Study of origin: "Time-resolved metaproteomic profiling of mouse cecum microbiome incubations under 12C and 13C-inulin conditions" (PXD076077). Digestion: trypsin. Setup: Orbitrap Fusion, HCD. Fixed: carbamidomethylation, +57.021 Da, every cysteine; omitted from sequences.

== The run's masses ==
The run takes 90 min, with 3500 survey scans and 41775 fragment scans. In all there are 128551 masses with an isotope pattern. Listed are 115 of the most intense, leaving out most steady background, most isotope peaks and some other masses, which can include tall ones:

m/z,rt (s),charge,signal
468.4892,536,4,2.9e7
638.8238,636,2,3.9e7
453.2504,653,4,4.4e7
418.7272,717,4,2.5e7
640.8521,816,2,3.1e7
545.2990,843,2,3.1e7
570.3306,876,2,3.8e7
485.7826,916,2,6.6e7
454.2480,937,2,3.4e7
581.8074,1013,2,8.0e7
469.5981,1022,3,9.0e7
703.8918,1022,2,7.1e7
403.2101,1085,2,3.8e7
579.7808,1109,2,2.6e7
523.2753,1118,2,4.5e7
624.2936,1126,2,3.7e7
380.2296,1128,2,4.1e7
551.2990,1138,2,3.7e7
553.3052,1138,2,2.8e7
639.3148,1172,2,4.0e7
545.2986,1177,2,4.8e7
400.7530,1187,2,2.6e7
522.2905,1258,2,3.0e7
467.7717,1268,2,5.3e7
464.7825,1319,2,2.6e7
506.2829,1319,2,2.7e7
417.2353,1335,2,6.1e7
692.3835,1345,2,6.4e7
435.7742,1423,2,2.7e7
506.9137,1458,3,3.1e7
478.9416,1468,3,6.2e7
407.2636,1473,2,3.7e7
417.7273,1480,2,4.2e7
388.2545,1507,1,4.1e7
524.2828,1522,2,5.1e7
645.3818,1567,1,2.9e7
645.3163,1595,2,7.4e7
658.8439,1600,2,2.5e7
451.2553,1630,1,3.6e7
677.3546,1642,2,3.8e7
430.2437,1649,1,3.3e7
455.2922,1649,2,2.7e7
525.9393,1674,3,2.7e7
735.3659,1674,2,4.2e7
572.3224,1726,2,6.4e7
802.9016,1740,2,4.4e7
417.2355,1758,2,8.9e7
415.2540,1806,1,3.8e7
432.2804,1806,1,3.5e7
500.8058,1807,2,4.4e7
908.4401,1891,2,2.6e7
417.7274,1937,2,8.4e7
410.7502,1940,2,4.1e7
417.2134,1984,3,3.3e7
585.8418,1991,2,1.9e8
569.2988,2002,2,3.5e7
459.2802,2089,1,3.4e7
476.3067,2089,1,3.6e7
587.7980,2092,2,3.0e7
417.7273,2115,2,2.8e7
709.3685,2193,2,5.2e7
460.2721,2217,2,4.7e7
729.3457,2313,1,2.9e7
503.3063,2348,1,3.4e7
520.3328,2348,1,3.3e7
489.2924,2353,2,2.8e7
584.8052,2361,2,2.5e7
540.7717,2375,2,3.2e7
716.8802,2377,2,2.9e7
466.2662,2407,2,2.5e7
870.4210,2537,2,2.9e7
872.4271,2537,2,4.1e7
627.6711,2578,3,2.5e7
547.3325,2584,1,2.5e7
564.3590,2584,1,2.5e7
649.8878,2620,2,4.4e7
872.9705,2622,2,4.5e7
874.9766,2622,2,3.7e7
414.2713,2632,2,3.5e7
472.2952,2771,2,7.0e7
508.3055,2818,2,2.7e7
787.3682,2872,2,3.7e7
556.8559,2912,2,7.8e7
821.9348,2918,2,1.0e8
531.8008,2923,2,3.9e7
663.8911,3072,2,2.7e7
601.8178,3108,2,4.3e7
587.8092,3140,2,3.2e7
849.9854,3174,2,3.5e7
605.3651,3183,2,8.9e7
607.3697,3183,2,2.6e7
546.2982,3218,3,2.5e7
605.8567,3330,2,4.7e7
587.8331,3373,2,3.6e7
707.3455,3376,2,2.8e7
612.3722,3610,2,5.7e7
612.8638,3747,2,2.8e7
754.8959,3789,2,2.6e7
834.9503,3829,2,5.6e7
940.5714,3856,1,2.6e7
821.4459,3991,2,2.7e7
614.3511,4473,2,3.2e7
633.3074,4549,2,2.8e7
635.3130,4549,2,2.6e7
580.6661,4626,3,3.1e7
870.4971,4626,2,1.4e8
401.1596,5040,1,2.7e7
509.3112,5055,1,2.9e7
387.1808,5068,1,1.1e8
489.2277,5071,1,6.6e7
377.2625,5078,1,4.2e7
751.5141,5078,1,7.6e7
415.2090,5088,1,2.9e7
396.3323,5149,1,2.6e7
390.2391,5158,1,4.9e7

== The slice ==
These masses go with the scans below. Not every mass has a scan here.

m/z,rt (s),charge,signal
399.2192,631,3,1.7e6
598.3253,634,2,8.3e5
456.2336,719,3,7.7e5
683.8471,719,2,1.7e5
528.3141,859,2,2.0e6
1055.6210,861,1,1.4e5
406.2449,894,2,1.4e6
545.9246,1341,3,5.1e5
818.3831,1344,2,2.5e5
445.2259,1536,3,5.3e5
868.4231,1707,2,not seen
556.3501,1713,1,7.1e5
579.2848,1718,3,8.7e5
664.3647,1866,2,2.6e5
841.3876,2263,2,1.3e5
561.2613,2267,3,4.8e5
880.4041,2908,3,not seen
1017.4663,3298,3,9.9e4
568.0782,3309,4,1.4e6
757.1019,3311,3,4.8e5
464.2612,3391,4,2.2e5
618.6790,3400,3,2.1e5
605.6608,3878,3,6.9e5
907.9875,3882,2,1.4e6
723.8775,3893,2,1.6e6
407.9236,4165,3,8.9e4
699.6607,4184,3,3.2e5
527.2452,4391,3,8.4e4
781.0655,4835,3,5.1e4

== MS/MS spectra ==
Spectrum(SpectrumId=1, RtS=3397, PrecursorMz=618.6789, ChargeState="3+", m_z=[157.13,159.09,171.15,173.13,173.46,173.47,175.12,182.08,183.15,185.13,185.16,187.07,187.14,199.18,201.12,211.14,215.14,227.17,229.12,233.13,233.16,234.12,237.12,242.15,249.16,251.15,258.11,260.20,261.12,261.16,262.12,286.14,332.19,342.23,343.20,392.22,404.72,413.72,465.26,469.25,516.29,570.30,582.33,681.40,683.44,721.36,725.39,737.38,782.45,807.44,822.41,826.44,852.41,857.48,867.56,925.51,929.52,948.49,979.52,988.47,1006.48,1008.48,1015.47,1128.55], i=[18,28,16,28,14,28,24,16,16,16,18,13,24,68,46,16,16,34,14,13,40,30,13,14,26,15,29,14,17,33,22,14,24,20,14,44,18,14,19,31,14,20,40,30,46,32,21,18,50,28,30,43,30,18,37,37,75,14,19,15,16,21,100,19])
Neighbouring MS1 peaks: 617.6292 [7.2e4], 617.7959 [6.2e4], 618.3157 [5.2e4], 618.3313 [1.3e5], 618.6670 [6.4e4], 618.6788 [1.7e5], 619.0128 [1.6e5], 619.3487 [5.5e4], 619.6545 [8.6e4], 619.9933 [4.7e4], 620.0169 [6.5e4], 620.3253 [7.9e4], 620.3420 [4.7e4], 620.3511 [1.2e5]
Likeliest peptide: TGRPALETVFTVLHAGGK
Confidence in the match: 0.99
Annotated peaks: b_5-18^2 at 233.13; y_3 at 261.16; y_4 at 332.19; b_8-18^2 at 404.72; b_8^2 at 413.72; y_9^2 at 465.26; y_5 at 469.25; y_6 at 582.33; y_7 at 681.40; b_7 at 725.39; y_8 at 782.45; b_8 at 826.44; b_9 at 925.51; y_9 at 929.52

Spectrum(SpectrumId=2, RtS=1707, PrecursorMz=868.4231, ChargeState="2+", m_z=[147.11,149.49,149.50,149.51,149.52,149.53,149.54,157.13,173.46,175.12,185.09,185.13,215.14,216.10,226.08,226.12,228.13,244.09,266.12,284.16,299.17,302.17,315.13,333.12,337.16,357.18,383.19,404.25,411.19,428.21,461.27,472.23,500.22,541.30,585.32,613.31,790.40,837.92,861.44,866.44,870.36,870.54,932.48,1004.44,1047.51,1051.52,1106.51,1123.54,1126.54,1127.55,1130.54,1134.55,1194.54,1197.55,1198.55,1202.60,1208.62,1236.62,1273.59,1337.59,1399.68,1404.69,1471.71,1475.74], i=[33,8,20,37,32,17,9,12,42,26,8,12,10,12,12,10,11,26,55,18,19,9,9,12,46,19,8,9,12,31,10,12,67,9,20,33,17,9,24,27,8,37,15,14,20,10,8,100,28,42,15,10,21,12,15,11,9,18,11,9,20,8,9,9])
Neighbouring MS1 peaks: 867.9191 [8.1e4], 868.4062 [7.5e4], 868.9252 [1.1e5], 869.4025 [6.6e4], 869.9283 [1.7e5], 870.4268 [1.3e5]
Likeliest peptide: AGHAYIPIASYSNSER
Confidence in the match: 0.90
Annotated peaks: y_1 at 175.12; b_3 at 266.12; b_4 at 337.16; a_5 at 472.23; b_5 at 500.22; a_6 at 585.32; b_6 at 613.31; y_10-17 at 1106.51; y_10 at 1123.54; y_11 at 1236.62; y_12 at 1399.68
Likely also present: LANEIM[+15.9949]DAANNTGSAVK/2 at m/z 867.92, with y_1 at 147.11; b_2 at 185.13; b_3 at 299.17; y_4 at 404.25; b_4 at 428.21; y_5 at 461.27; b_5 at 541.30; y_8 at 790.40; y_9 at 861.44; y_10 at 932.48; y_11 at 1047.51; y_12 at 1194.54

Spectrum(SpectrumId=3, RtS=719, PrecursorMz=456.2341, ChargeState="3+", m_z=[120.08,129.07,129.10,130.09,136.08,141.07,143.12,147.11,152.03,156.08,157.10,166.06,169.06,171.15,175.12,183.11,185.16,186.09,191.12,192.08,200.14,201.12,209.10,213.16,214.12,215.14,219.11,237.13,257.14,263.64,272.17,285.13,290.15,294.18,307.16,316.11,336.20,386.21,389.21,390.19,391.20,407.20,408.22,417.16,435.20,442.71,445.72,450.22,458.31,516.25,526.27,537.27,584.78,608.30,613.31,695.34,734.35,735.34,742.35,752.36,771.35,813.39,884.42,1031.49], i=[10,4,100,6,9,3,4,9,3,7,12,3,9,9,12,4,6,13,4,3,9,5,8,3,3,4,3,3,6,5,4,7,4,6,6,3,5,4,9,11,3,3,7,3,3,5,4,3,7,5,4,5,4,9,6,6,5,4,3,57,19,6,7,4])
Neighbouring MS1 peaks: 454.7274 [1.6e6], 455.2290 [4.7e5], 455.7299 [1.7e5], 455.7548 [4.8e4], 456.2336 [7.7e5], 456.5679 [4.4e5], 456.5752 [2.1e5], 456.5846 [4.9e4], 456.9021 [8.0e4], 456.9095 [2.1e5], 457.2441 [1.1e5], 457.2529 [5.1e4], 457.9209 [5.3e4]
Likeliest peptide: VVHFAAESHVDR
Confidence in the match: 0.99
Annotated peaks: imm. F at 120.08; a_2 at 171.15; y_1 at 175.12; y_4^2 at 263.64; y_2 at 290.15; y_5^2 at 307.16; b_3 at 336.20; y_3 at 389.21; y_10^3 at 390.19; y_7^2 at 407.20; y_8^2 at 442.71; y_9^2 at 516.25; y_4 at 526.27; y_10^2 at 584.78; y_5 at 613.31; y_6 at 742.35; y_7 at 813.39; y_8 at 884.42; y_9 at 1031.49

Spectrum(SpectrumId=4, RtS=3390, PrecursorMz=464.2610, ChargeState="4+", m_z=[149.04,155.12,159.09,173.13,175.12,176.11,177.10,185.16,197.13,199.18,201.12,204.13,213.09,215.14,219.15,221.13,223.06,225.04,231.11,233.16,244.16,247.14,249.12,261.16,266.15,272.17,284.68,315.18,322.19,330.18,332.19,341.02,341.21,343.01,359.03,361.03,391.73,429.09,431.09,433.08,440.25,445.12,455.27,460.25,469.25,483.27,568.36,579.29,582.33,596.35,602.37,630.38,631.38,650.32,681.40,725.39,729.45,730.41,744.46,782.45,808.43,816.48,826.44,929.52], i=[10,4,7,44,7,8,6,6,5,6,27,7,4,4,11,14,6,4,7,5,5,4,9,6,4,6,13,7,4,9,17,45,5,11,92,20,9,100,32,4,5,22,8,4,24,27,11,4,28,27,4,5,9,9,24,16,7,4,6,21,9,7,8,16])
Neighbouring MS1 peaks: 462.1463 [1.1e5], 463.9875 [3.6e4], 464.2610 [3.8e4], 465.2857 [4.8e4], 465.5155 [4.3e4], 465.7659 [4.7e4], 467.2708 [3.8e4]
The same neutral mass as scan 1, in a different charge state and at about the same time. Recurring here: scan 1's b_8, y_3, y_4, y_5, y_6, y_7, y_8 and y_9.
Likeliest peptide: TGRPALETVFTVLHAGGK
Confidence in the match: 0.99
Annotated peaks: y_2 at 204.13; y_3 at 261.16; b_3 at 315.18; int. LHA at 322.19; y_4 at 332.19; y_7^2 at 341.21; y_8^2 at 391.73; a_5 at 455.27; y_5 at 469.25; b_5 at 483.27; a_6 at 568.36; y_6 at 582.33; b_6 at 596.35; y_7 at 681.40; b_7 at 725.39; y_8 at 782.45; b_8-18 at 808.43; b_8 at 826.44; y_9 at 929.52

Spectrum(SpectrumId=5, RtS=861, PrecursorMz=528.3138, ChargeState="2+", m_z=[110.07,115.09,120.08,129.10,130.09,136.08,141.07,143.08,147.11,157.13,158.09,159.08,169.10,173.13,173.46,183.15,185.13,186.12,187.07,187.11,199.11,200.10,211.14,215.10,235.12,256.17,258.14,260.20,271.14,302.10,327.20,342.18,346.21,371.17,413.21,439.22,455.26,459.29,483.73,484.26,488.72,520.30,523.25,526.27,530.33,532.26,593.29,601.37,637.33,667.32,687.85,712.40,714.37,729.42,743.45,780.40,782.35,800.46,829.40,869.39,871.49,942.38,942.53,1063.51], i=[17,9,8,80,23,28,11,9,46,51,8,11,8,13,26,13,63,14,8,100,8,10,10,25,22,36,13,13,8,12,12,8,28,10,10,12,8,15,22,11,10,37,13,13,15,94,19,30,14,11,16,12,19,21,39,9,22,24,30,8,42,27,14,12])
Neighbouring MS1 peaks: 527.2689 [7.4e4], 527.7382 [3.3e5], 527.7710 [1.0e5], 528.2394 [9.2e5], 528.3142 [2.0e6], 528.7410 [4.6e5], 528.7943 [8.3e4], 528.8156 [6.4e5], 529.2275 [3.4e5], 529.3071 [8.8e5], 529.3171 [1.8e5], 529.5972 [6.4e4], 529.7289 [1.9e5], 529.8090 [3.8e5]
Likeliest peptide: LAAAQAAIAQK
Confidence in the match: 0.99
Annotated peaks: y_1-18 at 129.10; y_1-17 at 130.09; y_1 at 147.11; a_2 at 157.13; b_2 at 185.13; b_3 at 256.17; y_2-17 at 258.14; int. AAQ at 271.14; b_4 at 327.20; int. AAAQ at 342.18; y_3 at 346.21; b_5 at 455.26; y_4 at 459.29; y_5 at 530.33; y_6 at 601.37; y_7-17 at 712.40; y_7 at 729.42; y_8 at 800.46; y_9 at 871.49; y_10 at 942.53

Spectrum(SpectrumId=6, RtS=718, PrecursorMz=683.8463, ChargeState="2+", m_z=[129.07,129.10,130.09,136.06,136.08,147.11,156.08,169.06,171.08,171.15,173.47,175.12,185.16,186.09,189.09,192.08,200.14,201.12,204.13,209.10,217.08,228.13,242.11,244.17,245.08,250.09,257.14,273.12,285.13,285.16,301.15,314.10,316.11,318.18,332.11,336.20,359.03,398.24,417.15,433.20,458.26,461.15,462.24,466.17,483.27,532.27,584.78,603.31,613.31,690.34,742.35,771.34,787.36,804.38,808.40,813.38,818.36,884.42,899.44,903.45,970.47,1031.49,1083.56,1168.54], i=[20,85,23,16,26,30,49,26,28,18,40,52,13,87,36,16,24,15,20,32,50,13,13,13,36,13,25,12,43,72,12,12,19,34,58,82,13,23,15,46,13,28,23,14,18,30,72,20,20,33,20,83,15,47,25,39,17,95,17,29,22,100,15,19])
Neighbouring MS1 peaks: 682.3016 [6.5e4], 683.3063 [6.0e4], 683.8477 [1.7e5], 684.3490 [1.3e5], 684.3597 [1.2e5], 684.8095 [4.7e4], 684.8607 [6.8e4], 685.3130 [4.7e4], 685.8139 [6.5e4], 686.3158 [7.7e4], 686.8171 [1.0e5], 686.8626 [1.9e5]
Same neutral mass as scan 3, at another charge and at about the same time. Shared peaks include scan 3's b_3, y_1, y_5, y_6, y_7, y_8, y_9 and y_10^2.
Likeliest peptide: VVHFAAESHVDR
Confidence in the match: 0.99
Annotated peaks: a_2 at 171.15; y_1 at 175.12; y_2-17 at 273.12; b_3 at 336.20; b_4 at 483.27; y_10^2 at 584.78; y_5 at 613.31; y_6 at 742.35; y_7 at 813.38; y_8 at 884.42; y_9 at 1031.49; y_10 at 1168.54

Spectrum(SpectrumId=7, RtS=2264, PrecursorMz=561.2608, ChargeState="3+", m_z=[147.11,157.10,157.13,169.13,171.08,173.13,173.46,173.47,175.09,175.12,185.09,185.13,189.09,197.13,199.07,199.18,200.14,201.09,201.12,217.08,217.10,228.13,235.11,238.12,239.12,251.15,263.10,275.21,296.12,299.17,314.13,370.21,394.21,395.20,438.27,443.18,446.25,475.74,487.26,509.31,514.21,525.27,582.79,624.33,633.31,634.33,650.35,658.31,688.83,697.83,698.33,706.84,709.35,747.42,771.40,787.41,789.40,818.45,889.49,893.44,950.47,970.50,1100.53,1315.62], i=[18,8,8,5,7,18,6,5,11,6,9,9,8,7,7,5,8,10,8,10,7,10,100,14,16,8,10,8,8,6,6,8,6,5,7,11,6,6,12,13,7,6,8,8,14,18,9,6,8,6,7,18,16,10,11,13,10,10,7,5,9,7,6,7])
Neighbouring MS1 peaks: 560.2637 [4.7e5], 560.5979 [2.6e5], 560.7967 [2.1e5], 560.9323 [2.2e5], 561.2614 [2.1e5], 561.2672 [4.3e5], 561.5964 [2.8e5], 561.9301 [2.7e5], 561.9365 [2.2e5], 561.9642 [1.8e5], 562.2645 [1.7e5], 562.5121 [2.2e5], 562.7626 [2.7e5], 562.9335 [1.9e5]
Likeliest peptide: ESAETDVYHFEGGIK
Confidence in the match: 0.99
Annotated peaks: y_1 at 147.11; a_2 at 189.09; b_2-18 at 199.07; b_2 at 217.08; y_7^2 at 394.21; y_8^2 at 475.74; y_9^2 at 525.27; y_10^2 at 582.79; y_11^2 at 633.31; y_6 at 650.35; y_12-18^2 at 688.83; y_12^2 at 697.83; y_12^2 iso1 at 698.33; y_7 at 787.41; y_8 at 950.47

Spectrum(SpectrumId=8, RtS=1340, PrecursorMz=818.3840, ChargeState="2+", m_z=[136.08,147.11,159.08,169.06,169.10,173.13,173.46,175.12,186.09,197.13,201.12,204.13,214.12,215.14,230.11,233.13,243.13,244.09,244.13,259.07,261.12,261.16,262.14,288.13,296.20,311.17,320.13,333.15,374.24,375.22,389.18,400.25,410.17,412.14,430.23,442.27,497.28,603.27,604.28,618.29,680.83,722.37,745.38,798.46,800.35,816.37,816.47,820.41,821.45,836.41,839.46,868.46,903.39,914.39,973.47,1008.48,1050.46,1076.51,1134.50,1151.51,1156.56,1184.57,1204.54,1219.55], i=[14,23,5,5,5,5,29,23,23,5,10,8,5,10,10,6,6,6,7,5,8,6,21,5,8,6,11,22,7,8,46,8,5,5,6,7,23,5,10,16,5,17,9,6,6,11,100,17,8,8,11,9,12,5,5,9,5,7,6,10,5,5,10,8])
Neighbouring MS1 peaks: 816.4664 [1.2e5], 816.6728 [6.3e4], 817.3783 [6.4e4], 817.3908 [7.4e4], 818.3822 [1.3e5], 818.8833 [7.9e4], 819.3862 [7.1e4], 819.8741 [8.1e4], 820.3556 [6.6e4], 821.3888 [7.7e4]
Likeliest peptide: ANFVACHNPSYIN[+0.9840]K
Confidence in the match: 0.95
Annotated peaks: imm. Y at 136.08; y_1 at 147.11; b_2-17 at 169.06; b_2 at 186.09; y_2-18 at 244.13; y_2 at 262.14; b_3 at 333.15; y_3 at 375.22; int. CHN at 412.14; y_6 at 722.37; b_7 at 800.35; y_7 at 836.41; b_8 at 914.39; y_8 at 973.47; y_10 at 1204.54

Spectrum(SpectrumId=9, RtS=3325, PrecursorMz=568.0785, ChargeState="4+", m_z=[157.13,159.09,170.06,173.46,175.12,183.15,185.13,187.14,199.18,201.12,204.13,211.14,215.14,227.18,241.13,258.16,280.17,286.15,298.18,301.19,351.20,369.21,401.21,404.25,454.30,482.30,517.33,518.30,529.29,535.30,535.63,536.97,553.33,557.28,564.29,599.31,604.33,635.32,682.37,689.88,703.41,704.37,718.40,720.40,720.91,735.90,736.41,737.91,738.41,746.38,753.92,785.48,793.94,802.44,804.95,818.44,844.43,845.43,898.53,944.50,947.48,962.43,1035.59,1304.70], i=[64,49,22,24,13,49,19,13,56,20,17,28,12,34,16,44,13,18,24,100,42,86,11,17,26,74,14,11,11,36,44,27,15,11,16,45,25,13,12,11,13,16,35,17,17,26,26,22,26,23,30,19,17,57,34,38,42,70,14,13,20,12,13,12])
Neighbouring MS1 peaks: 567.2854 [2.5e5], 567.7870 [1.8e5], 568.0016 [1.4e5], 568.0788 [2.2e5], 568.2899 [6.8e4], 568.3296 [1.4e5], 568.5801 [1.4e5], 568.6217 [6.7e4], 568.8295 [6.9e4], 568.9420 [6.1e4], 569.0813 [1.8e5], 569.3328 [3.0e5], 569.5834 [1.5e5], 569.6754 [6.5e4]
Likeliest peptide: ALPLSAIPAGTEIHNIELKPGK
Confidence in the match: 0.95
Annotated peaks: a_2 at 157.13; b_2 at 185.13; y_2 at 204.13; int. PLS-18 at 280.17; int. PLS at 298.18; y_3 at 301.19; int. PLSA at 369.21; a_5 at 454.30; b_5 at 482.30; y_9^2 at 518.30; y_15^3 at 535.30; y_15^3 iso1 at 535.63; b_6 at 553.33; y_12^2 at 689.88; y_13^2 at 718.40; y_14^2 at 753.92; y_15^2 at 802.44; y_8 at 898.53; y_9 at 1035.59

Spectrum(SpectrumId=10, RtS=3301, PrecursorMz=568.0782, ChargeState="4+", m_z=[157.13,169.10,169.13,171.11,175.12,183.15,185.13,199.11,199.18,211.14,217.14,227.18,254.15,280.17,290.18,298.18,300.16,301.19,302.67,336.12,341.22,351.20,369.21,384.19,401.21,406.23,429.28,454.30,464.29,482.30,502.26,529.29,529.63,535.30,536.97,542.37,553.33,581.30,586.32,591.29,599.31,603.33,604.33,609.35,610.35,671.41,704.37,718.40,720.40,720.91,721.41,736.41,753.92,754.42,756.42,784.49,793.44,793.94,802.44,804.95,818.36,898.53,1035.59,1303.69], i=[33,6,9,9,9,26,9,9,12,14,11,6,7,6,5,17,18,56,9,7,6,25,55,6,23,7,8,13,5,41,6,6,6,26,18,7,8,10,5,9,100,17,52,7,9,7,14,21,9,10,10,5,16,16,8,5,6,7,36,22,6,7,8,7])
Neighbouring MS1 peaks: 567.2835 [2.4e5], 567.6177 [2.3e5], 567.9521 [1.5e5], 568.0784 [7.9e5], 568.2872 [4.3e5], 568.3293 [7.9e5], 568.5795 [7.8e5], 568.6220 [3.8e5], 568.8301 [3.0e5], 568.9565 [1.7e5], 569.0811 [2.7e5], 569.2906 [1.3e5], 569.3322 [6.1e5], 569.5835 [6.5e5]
Same precursor as scan 9 and at about the same time. The peaks in common include that scan's b_6, y_3, y_8, y_9, y_13^2, y_14^2, y_15^2 and y_15^3.
Likeliest peptide: ALPLSAIPAGTEIHNIELKPGK
Confidence in the match: 0.95
Annotated peaks: a_2 at 157.13; b_2 at 185.13; int. PLS-18 at 280.17; int. PLS at 298.18; y_3 at 301.19; int. PLSA at 369.21; y_4 at 429.28; a_5 at 454.30; b_5-18 at 464.29; b_5 at 482.30; y_15^3 at 535.30; y_5 at 542.37; b_6 at 553.33; y_6 at 671.41; y_13^2 at 718.40; y_14^2 at 753.92; y_14^2 iso1 at 754.42; y_7 at 784.49; y_15-18^2 at 793.44; y_15-18^2 iso1 at 793.94; y_15^2 at 802.44; y_8 at 898.53; y_9 at 1035.59

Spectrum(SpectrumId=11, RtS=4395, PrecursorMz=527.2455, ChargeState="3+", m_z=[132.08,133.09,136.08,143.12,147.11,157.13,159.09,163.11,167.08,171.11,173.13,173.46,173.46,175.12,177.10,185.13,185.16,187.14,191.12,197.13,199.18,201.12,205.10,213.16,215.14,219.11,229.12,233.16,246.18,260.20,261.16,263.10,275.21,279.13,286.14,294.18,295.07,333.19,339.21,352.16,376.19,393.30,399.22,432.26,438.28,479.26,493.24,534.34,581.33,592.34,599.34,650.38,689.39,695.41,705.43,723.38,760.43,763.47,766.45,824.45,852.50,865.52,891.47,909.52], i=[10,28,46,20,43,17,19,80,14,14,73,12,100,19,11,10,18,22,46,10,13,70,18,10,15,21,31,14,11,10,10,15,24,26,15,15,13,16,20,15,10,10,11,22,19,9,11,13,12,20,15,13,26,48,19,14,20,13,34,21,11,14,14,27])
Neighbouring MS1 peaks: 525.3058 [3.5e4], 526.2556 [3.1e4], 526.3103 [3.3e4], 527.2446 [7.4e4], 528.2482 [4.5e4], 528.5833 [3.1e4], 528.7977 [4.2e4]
Likeliest peptide: FAFDNFDWFDKK
Confidence in the match: 0.90
Annotated peaks: y_1 at 147.11; imm. W at 159.09; a_2 at 191.12; b_2 at 219.11; y_2 at 275.21; y_7^2 at 493.24; y_5 at 723.38

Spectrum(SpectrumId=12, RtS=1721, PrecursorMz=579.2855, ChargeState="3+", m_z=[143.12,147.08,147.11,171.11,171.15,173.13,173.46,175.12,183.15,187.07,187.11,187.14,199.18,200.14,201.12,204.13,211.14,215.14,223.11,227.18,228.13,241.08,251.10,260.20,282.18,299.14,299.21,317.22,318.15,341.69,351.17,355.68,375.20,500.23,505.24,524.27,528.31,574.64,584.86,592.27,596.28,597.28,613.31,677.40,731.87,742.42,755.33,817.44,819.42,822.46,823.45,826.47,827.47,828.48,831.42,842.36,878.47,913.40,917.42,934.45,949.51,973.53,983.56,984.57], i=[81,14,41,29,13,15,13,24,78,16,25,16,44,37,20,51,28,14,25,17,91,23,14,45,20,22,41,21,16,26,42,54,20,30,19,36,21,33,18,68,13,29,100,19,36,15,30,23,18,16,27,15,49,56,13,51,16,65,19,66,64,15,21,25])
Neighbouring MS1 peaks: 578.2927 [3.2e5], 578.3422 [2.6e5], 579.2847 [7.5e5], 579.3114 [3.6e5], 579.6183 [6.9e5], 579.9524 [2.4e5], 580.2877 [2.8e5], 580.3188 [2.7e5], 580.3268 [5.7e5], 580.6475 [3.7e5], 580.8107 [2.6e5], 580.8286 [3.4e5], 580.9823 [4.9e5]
Same neutral mass as scan 2, at another charge and at about the same time. Shared peaks include that scan's b_5, b_6 and y_1.
Likeliest peptide: AGHAYIPIASYSNSER
Confidence in the match: 0.99
Annotated peaks: y_1 at 175.12; int. PIA at 282.18; b_7^2 at 355.68; b_5 at 500.23; y_4 at 505.24; y_5 at 592.27; b_6 at 613.31; y_6 at 755.33; b_8 at 823.45; y_7 at 842.36; y_8 at 913.40

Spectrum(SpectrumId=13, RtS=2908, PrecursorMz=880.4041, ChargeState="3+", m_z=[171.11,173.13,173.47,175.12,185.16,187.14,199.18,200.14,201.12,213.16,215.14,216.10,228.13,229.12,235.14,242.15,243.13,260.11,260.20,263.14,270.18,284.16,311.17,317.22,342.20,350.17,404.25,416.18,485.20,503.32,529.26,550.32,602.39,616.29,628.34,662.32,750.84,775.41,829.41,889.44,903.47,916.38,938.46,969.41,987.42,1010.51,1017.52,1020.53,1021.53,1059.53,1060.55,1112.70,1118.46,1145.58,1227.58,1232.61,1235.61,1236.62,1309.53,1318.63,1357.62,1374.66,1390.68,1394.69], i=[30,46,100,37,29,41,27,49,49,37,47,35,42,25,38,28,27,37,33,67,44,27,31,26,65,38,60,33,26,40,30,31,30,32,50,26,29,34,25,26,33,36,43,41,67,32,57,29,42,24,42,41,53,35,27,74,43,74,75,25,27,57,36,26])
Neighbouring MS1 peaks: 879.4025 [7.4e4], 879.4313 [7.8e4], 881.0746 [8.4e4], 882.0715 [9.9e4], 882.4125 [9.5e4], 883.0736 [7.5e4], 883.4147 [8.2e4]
Likeliest peptide: TAEHASSMTAMQSASQNADDVVSGLK isolated at M+3
Confidence in the match: 0.99
Annotated peaks: y_2 at 260.20; y_3 at 317.22; y_4 at 404.25; b_10-18^2 at 485.20; y_5 at 503.32; y_6 at 602.39; y_9 at 903.47; b_9 at 916.38; b_10-18 at 969.41; b_10 at 987.42; y_10 at 1017.52; b_11 at 1118.46; y_11 at 1145.58; y_12 at 1232.61; y_14 at 1390.68

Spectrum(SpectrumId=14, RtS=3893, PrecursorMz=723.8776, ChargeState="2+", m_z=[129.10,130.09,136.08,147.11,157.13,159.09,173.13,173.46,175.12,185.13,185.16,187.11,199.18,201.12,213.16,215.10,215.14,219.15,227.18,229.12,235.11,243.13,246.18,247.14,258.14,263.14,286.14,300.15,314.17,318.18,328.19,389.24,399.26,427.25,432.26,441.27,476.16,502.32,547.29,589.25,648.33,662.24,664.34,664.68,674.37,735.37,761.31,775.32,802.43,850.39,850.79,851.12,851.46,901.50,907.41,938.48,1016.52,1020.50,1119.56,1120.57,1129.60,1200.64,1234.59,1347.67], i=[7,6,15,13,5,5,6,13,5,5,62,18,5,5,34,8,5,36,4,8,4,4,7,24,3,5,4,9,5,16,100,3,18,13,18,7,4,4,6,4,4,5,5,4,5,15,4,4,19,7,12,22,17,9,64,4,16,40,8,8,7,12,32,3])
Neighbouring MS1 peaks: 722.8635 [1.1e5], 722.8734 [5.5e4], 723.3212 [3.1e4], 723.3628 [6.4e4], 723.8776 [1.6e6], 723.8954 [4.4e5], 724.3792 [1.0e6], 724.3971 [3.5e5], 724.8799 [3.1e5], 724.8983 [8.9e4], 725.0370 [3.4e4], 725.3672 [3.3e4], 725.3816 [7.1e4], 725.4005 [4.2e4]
Likeliest peptide: VLDVLGDSTDWVK
Confidence in the match: 0.99
Annotated peaks: y_1-18 at 129.10; y_1-17 at 130.09; y_1 at 147.11; imm. W at 159.09; a_2 at 185.16; int. DV-28 at 187.11; int. LD-28 at 201.12; b_2 at 213.16; int. DV at 215.10; int. LD at 229.12; y_2 at 246.18; int. LGD at 286.14; b_3 at 328.19; a_4 at 399.26; b_4 at 427.25; y_3 at 432.26; int. LDVL at 441.27; y_4 at 547.29; y_5 at 648.33; y_6 at 735.37; y_7 at 850.39; y_8 at 907.41; y_9 at 1020.50; y_10 at 1119.56; y_10 iso1 at 1120.57; y_11 at 1234.59; y_12 at 1347.67

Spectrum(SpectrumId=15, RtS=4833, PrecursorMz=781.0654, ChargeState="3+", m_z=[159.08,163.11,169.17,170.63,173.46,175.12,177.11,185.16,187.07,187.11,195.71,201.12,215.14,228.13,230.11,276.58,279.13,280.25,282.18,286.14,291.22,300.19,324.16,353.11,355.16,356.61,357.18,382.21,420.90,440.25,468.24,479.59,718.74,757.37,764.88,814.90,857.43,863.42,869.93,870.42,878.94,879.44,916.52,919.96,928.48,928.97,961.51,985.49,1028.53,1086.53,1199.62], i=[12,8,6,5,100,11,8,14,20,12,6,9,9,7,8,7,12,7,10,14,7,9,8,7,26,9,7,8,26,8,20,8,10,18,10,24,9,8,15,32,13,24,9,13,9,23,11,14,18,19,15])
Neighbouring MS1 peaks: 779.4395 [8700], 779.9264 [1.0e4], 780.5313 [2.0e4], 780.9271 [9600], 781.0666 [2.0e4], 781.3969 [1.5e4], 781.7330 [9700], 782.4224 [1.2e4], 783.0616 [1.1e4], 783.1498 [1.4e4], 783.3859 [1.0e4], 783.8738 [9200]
Likeliest peptide: DGISLVQTAEGALTEVHSMLNR
Confidence in the match: 0.90
Annotated peaks: y_1 at 175.12; int. SLV-18 at 282.18; b_3 at 286.14; int. SLV at 300.19; b_4-18 at 355.16; b_5-18 at 468.24; y_6 at 757.37; y_15^2 at 814.90; y_16-18^2 at 869.93; y_16-17^2 at 870.42; y_16^2 at 878.94; y_16^2 iso1 at 879.44; y_17-17^2 at 919.96; y_17^2 at 928.48; y_8 at 985.49; y_19^2 at 1028.53; y_9 at 1086.53; y_10 at 1199.62

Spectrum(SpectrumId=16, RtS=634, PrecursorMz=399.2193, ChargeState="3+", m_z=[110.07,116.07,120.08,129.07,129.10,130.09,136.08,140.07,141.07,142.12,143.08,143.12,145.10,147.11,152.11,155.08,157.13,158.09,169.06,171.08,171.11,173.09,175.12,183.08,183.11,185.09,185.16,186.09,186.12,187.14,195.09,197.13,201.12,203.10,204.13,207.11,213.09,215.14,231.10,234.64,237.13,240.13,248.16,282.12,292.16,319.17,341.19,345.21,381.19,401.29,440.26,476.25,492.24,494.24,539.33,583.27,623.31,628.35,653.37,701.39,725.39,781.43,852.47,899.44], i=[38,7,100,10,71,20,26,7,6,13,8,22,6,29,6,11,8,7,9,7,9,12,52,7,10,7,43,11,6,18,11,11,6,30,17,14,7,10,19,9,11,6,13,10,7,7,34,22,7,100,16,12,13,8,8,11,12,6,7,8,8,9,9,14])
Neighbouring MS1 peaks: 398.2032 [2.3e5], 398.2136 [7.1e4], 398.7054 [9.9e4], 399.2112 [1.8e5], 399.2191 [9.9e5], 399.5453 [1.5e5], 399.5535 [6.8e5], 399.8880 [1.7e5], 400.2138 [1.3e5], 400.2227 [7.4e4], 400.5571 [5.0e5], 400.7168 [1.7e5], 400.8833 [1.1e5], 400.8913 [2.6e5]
Likeliest peptide: LTEAGANVVHGK
Confidence in the match: 0.99
Annotated peaks: imm. H at 110.07; y_1-18 at 129.10; y_1-17 at 130.09; y_1 at 147.11; y_2-18 at 186.12; a_2 at 187.14; b_2-18 at 197.13; y_2 at 204.13; b_2 at 215.14; y_3 at 341.19; y_4 at 440.26; y_5 at 539.33; y_6 at 653.37; y_8 at 781.43; y_9 at 852.47

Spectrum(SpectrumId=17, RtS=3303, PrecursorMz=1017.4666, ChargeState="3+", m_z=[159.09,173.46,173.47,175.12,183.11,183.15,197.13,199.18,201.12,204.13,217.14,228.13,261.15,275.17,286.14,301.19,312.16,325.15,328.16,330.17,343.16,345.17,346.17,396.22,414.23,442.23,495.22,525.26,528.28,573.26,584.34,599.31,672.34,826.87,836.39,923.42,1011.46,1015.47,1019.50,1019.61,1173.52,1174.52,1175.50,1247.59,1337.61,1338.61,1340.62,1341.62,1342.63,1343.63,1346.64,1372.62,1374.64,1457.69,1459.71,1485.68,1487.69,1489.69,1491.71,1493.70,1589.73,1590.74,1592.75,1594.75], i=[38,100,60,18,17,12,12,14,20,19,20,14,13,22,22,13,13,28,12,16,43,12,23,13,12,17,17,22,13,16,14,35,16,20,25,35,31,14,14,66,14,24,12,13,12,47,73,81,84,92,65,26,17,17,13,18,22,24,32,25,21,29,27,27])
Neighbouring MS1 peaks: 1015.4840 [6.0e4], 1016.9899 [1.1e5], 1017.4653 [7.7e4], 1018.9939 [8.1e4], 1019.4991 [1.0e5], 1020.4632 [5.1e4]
Likeliest peptide: IITEVQQDGQDFTWSQSYSGGNIM[+15.9949]SNK isolated at M+1
Confidence in the match: 0.60
Annotated peaks: imm. W at 159.09; a_2 at 199.18; y_2 at 261.15; y_4 at 495.22; y_8 at 836.39; y_9 at 923.42; precursor-17^3 at 1011.46; y_11 at 1173.52; y_11 iso1 at 1174.52; b_13-18 at 1457.69

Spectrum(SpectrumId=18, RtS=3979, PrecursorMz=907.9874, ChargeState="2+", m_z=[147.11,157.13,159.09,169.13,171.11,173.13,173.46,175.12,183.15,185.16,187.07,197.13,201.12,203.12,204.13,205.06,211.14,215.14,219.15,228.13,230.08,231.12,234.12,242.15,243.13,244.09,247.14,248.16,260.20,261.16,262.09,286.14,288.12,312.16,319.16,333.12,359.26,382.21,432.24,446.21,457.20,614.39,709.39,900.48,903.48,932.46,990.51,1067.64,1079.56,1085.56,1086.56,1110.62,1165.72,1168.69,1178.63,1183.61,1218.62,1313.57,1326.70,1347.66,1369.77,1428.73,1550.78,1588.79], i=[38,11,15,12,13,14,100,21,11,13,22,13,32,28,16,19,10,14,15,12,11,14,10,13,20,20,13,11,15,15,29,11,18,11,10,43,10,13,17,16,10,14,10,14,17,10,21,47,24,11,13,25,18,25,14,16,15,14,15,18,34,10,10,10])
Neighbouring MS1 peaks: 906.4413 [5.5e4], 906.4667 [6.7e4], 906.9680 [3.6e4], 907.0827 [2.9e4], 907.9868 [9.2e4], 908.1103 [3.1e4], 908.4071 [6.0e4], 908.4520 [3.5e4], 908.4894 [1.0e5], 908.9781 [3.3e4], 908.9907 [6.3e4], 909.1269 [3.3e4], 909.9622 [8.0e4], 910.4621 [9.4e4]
Likeliest peptide: M[+15.9949]GGALSNTPAADLGAIVIK
Confidence in the match: 0.99
Annotated peaks: y_1 at 147.11; b_2 at 205.06; int. GAL at 242.15; y_2 at 260.20; b_3 at 262.09; int. DLG at 286.14; b_4 at 333.12; y_3 at 359.26; b_5-64 at 382.21; b_5 at 446.21; y_11 at 1067.64; y_12 at 1168.69; y_14 at 1369.77

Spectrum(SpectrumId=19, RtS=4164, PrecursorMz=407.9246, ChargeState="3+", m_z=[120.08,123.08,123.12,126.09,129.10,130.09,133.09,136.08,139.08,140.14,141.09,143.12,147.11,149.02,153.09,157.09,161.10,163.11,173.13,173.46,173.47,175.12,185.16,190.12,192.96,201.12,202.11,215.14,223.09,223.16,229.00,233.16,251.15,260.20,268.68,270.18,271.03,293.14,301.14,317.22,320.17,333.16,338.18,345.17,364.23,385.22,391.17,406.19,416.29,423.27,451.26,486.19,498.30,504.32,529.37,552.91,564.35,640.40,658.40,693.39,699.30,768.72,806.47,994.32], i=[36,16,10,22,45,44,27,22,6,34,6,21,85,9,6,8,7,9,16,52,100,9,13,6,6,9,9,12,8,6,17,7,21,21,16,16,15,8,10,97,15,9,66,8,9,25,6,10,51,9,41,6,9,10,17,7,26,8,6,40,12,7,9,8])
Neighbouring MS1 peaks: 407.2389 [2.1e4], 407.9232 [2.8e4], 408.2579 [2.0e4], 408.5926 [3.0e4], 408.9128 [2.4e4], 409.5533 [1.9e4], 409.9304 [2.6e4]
Likeliest peptide: SLHLLELVGLK
Confidence in the match: 0.99
Annotated peaks: y_1-18 at 129.10; y_1-17 at 130.09; y_1 at 147.11; a_2 at 173.13; b_2 at 201.12; int. LH-28 at 223.16; int. LH at 251.15; y_2 at 260.20; int. LVG at 270.18; y_3 at 317.22; b_3-18 at 320.17; b_3 at 338.18; int. LHL at 364.23; y_4 at 416.29; a_4 at 423.27; b_4 at 451.26; y_5 at 529.37; b_5 at 564.35; y_6-18 at 640.40; b_6 at 693.39; b_7 at 806.47

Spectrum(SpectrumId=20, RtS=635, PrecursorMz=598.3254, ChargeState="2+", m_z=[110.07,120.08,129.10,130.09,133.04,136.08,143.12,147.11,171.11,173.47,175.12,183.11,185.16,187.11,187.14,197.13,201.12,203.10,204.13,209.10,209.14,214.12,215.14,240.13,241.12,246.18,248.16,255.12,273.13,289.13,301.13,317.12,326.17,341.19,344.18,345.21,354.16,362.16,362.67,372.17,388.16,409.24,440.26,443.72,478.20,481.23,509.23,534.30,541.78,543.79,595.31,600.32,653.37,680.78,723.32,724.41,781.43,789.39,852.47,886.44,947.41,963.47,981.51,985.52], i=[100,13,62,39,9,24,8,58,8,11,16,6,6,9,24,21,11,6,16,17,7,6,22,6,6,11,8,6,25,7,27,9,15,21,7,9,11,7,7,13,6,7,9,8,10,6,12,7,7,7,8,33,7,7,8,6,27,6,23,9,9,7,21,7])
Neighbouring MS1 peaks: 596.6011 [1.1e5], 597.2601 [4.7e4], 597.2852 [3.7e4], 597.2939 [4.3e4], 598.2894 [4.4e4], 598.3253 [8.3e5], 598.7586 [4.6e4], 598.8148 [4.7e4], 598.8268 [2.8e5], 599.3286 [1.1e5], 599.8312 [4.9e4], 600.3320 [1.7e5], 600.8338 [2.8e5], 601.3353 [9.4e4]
Same neutral mass as scan 16, at another charge and at about the same time. The peaks in common include scan 16's b_2, y_1, y_2, y_3, y_4, y_6, y_8 and y_9.
Likeliest peptide: LTEAGANVVHGK
Confidence in the match: 0.99
Annotated peaks: imm. H at 110.07; y_1-18 at 129.10; y_1-17 at 130.09; y_1 at 147.11; y_2-17 at 187.11; a_2 at 187.14; b_2-18 at 197.13; y_2 at 204.13; int. NV at 214.12; b_2 at 215.14; b_3-18 at 326.17; y_3 at 341.19; b_3 at 344.18; y_4 at 440.26; y_11^2 at 541.78; y_6 at 653.37; y_7 at 724.41; y_8 at 781.43; y_9 at 852.47; y_10 at 981.51

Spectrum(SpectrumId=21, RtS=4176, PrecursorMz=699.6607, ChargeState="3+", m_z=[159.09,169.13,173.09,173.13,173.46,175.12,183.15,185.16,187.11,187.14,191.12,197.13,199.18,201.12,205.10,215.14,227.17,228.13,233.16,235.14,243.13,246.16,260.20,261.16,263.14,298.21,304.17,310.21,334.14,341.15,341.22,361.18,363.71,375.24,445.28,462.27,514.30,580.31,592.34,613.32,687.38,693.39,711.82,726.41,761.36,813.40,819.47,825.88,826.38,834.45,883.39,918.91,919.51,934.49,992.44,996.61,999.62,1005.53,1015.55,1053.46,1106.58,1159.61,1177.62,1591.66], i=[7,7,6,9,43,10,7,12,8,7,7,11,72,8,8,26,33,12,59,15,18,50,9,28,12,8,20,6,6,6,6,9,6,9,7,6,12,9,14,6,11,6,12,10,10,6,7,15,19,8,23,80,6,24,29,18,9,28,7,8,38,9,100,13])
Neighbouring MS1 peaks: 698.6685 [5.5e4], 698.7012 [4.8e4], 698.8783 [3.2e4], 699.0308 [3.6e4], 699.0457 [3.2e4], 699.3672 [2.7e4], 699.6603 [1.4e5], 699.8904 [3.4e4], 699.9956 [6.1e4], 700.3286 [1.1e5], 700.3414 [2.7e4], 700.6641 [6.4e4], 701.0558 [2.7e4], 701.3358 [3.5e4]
Likeliest peptide: LFADEVNFDRDWLDDAR
Confidence in the match: 0.99
Annotated peaks: imm. W at 159.09; y_1 at 175.12; a_2 at 233.16; y_2 at 246.16; b_2 at 261.16; int. FAD at 334.14; y_3 at 361.18; y_11^2 at 711.82; y_12^2 at 761.36; y_13^2 at 825.88; y_13^2 iso1 at 826.38; y_14^2 at 883.39; y_15^2 at 918.91; y_16^2 at 992.44

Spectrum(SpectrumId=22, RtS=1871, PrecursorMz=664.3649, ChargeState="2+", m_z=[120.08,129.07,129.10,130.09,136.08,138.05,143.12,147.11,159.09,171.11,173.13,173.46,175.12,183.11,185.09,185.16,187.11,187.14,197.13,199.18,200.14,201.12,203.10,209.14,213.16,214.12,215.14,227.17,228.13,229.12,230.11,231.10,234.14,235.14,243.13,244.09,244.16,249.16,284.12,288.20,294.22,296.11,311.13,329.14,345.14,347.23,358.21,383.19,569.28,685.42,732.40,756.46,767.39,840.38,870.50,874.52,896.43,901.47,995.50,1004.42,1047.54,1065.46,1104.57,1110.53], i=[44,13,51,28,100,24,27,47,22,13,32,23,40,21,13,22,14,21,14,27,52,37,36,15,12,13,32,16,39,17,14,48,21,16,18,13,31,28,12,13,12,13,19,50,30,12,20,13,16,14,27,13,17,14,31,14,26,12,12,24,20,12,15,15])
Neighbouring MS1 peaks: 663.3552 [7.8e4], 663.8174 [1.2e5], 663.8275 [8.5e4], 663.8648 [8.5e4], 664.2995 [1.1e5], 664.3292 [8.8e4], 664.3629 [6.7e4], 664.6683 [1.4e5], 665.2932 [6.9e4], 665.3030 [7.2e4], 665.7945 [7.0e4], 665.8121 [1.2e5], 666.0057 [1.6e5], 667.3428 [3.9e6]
Likeliest peptide: TENINATLINPK
Confidence in the match: 0.99
Annotated peaks: y_1-18 at 129.10; y_1-17 at 130.09; y_1 at 147.11; a_2 at 203.10; b_2 at 231.10; y_2 at 244.16; b_3 at 345.14; y_3 at 358.21; y_6 at 685.42; y_7 at 756.46; y_8 at 870.50

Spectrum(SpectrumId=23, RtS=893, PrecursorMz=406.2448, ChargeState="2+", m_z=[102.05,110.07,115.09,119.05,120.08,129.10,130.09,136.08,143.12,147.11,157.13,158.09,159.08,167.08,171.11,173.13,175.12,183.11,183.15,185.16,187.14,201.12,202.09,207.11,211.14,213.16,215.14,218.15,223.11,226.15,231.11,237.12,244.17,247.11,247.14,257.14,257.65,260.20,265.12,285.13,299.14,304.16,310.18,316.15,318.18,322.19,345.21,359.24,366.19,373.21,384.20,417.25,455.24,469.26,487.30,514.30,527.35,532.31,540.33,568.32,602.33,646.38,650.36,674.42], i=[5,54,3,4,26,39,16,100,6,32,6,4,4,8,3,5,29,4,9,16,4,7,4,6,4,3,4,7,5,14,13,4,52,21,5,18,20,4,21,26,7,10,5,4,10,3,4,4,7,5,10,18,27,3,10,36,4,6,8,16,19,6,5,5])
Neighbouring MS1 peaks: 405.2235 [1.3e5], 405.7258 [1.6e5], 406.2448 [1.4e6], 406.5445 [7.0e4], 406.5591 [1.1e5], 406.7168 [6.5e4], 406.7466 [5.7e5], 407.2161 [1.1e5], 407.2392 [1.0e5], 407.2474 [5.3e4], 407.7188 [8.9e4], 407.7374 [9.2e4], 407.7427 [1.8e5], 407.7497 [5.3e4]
Likeliest peptide: HFVALPK
Confidence in the match: 0.99
Annotated peaks: imm. H at 110.07; imm. F at 120.08; y_1-18 at 129.10; y_1-17 at 130.09; y_1 at 147.11; y_2-18 at 226.15; y_2 at 244.17; a_2 at 257.14; b_2 at 285.13; int. FVA at 318.18; b_3-18 at 366.19; b_3 at 384.20; b_4 at 455.24; y_5 at 527.35; a_5 at 540.33; b_5 at 568.32; y_6 at 674.42

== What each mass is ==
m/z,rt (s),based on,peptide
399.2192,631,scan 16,LTEAGANVVHGK
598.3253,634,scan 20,LTEAGANVVHGK
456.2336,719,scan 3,VVHFAAESHVDR
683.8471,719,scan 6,VVHFAAESHVDR
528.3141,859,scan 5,LAAAQAAIAQK
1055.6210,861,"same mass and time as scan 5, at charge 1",LAAAQAAIAQK
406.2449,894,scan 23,HFVALPK
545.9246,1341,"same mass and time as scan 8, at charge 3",ANFVACHNPSYIN[+0.9840]K
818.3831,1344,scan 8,ANFVACHNPSYIN[+0.9840]K
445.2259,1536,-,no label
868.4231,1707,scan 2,AGHAYIPIASYSNSER
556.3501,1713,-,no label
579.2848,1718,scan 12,AGHAYIPIASYSNSER
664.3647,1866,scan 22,TENINATLINPK
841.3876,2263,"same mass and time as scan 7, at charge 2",ESAETDVYHFEGGIK
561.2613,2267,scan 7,ESAETDVYHFEGGIK
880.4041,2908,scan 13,TAEHASSMTAMQSASQNADDVVSGLK isolated at M+3
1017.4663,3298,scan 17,IITEVQQDGQDFTWSQSYSGGNIM[+15.9949]SNK isolated at M+1 (uncertain)
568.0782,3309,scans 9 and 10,ALPLSAIPAGTEIHNIELKPGK
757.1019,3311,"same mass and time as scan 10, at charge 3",ALPLSAIPAGTEIHNIELKPGK
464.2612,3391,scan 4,TGRPALETVFTVLHAGGK
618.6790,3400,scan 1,TGRPALETVFTVLHAGGK
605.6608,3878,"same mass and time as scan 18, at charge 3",M[+15.9949]GGALSNTPAADLGAIVIK
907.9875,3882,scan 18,M[+15.9949]GGALSNTPAADLGAIVIK
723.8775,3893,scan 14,VLDVLGDSTDWVK
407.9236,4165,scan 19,SLHLLELVGLK
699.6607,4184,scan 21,LFADEVNFDRDWLDDAR
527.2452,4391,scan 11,FAFDNFDWFDKK
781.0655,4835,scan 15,DGISLVQTAEGALTEVHSMLNR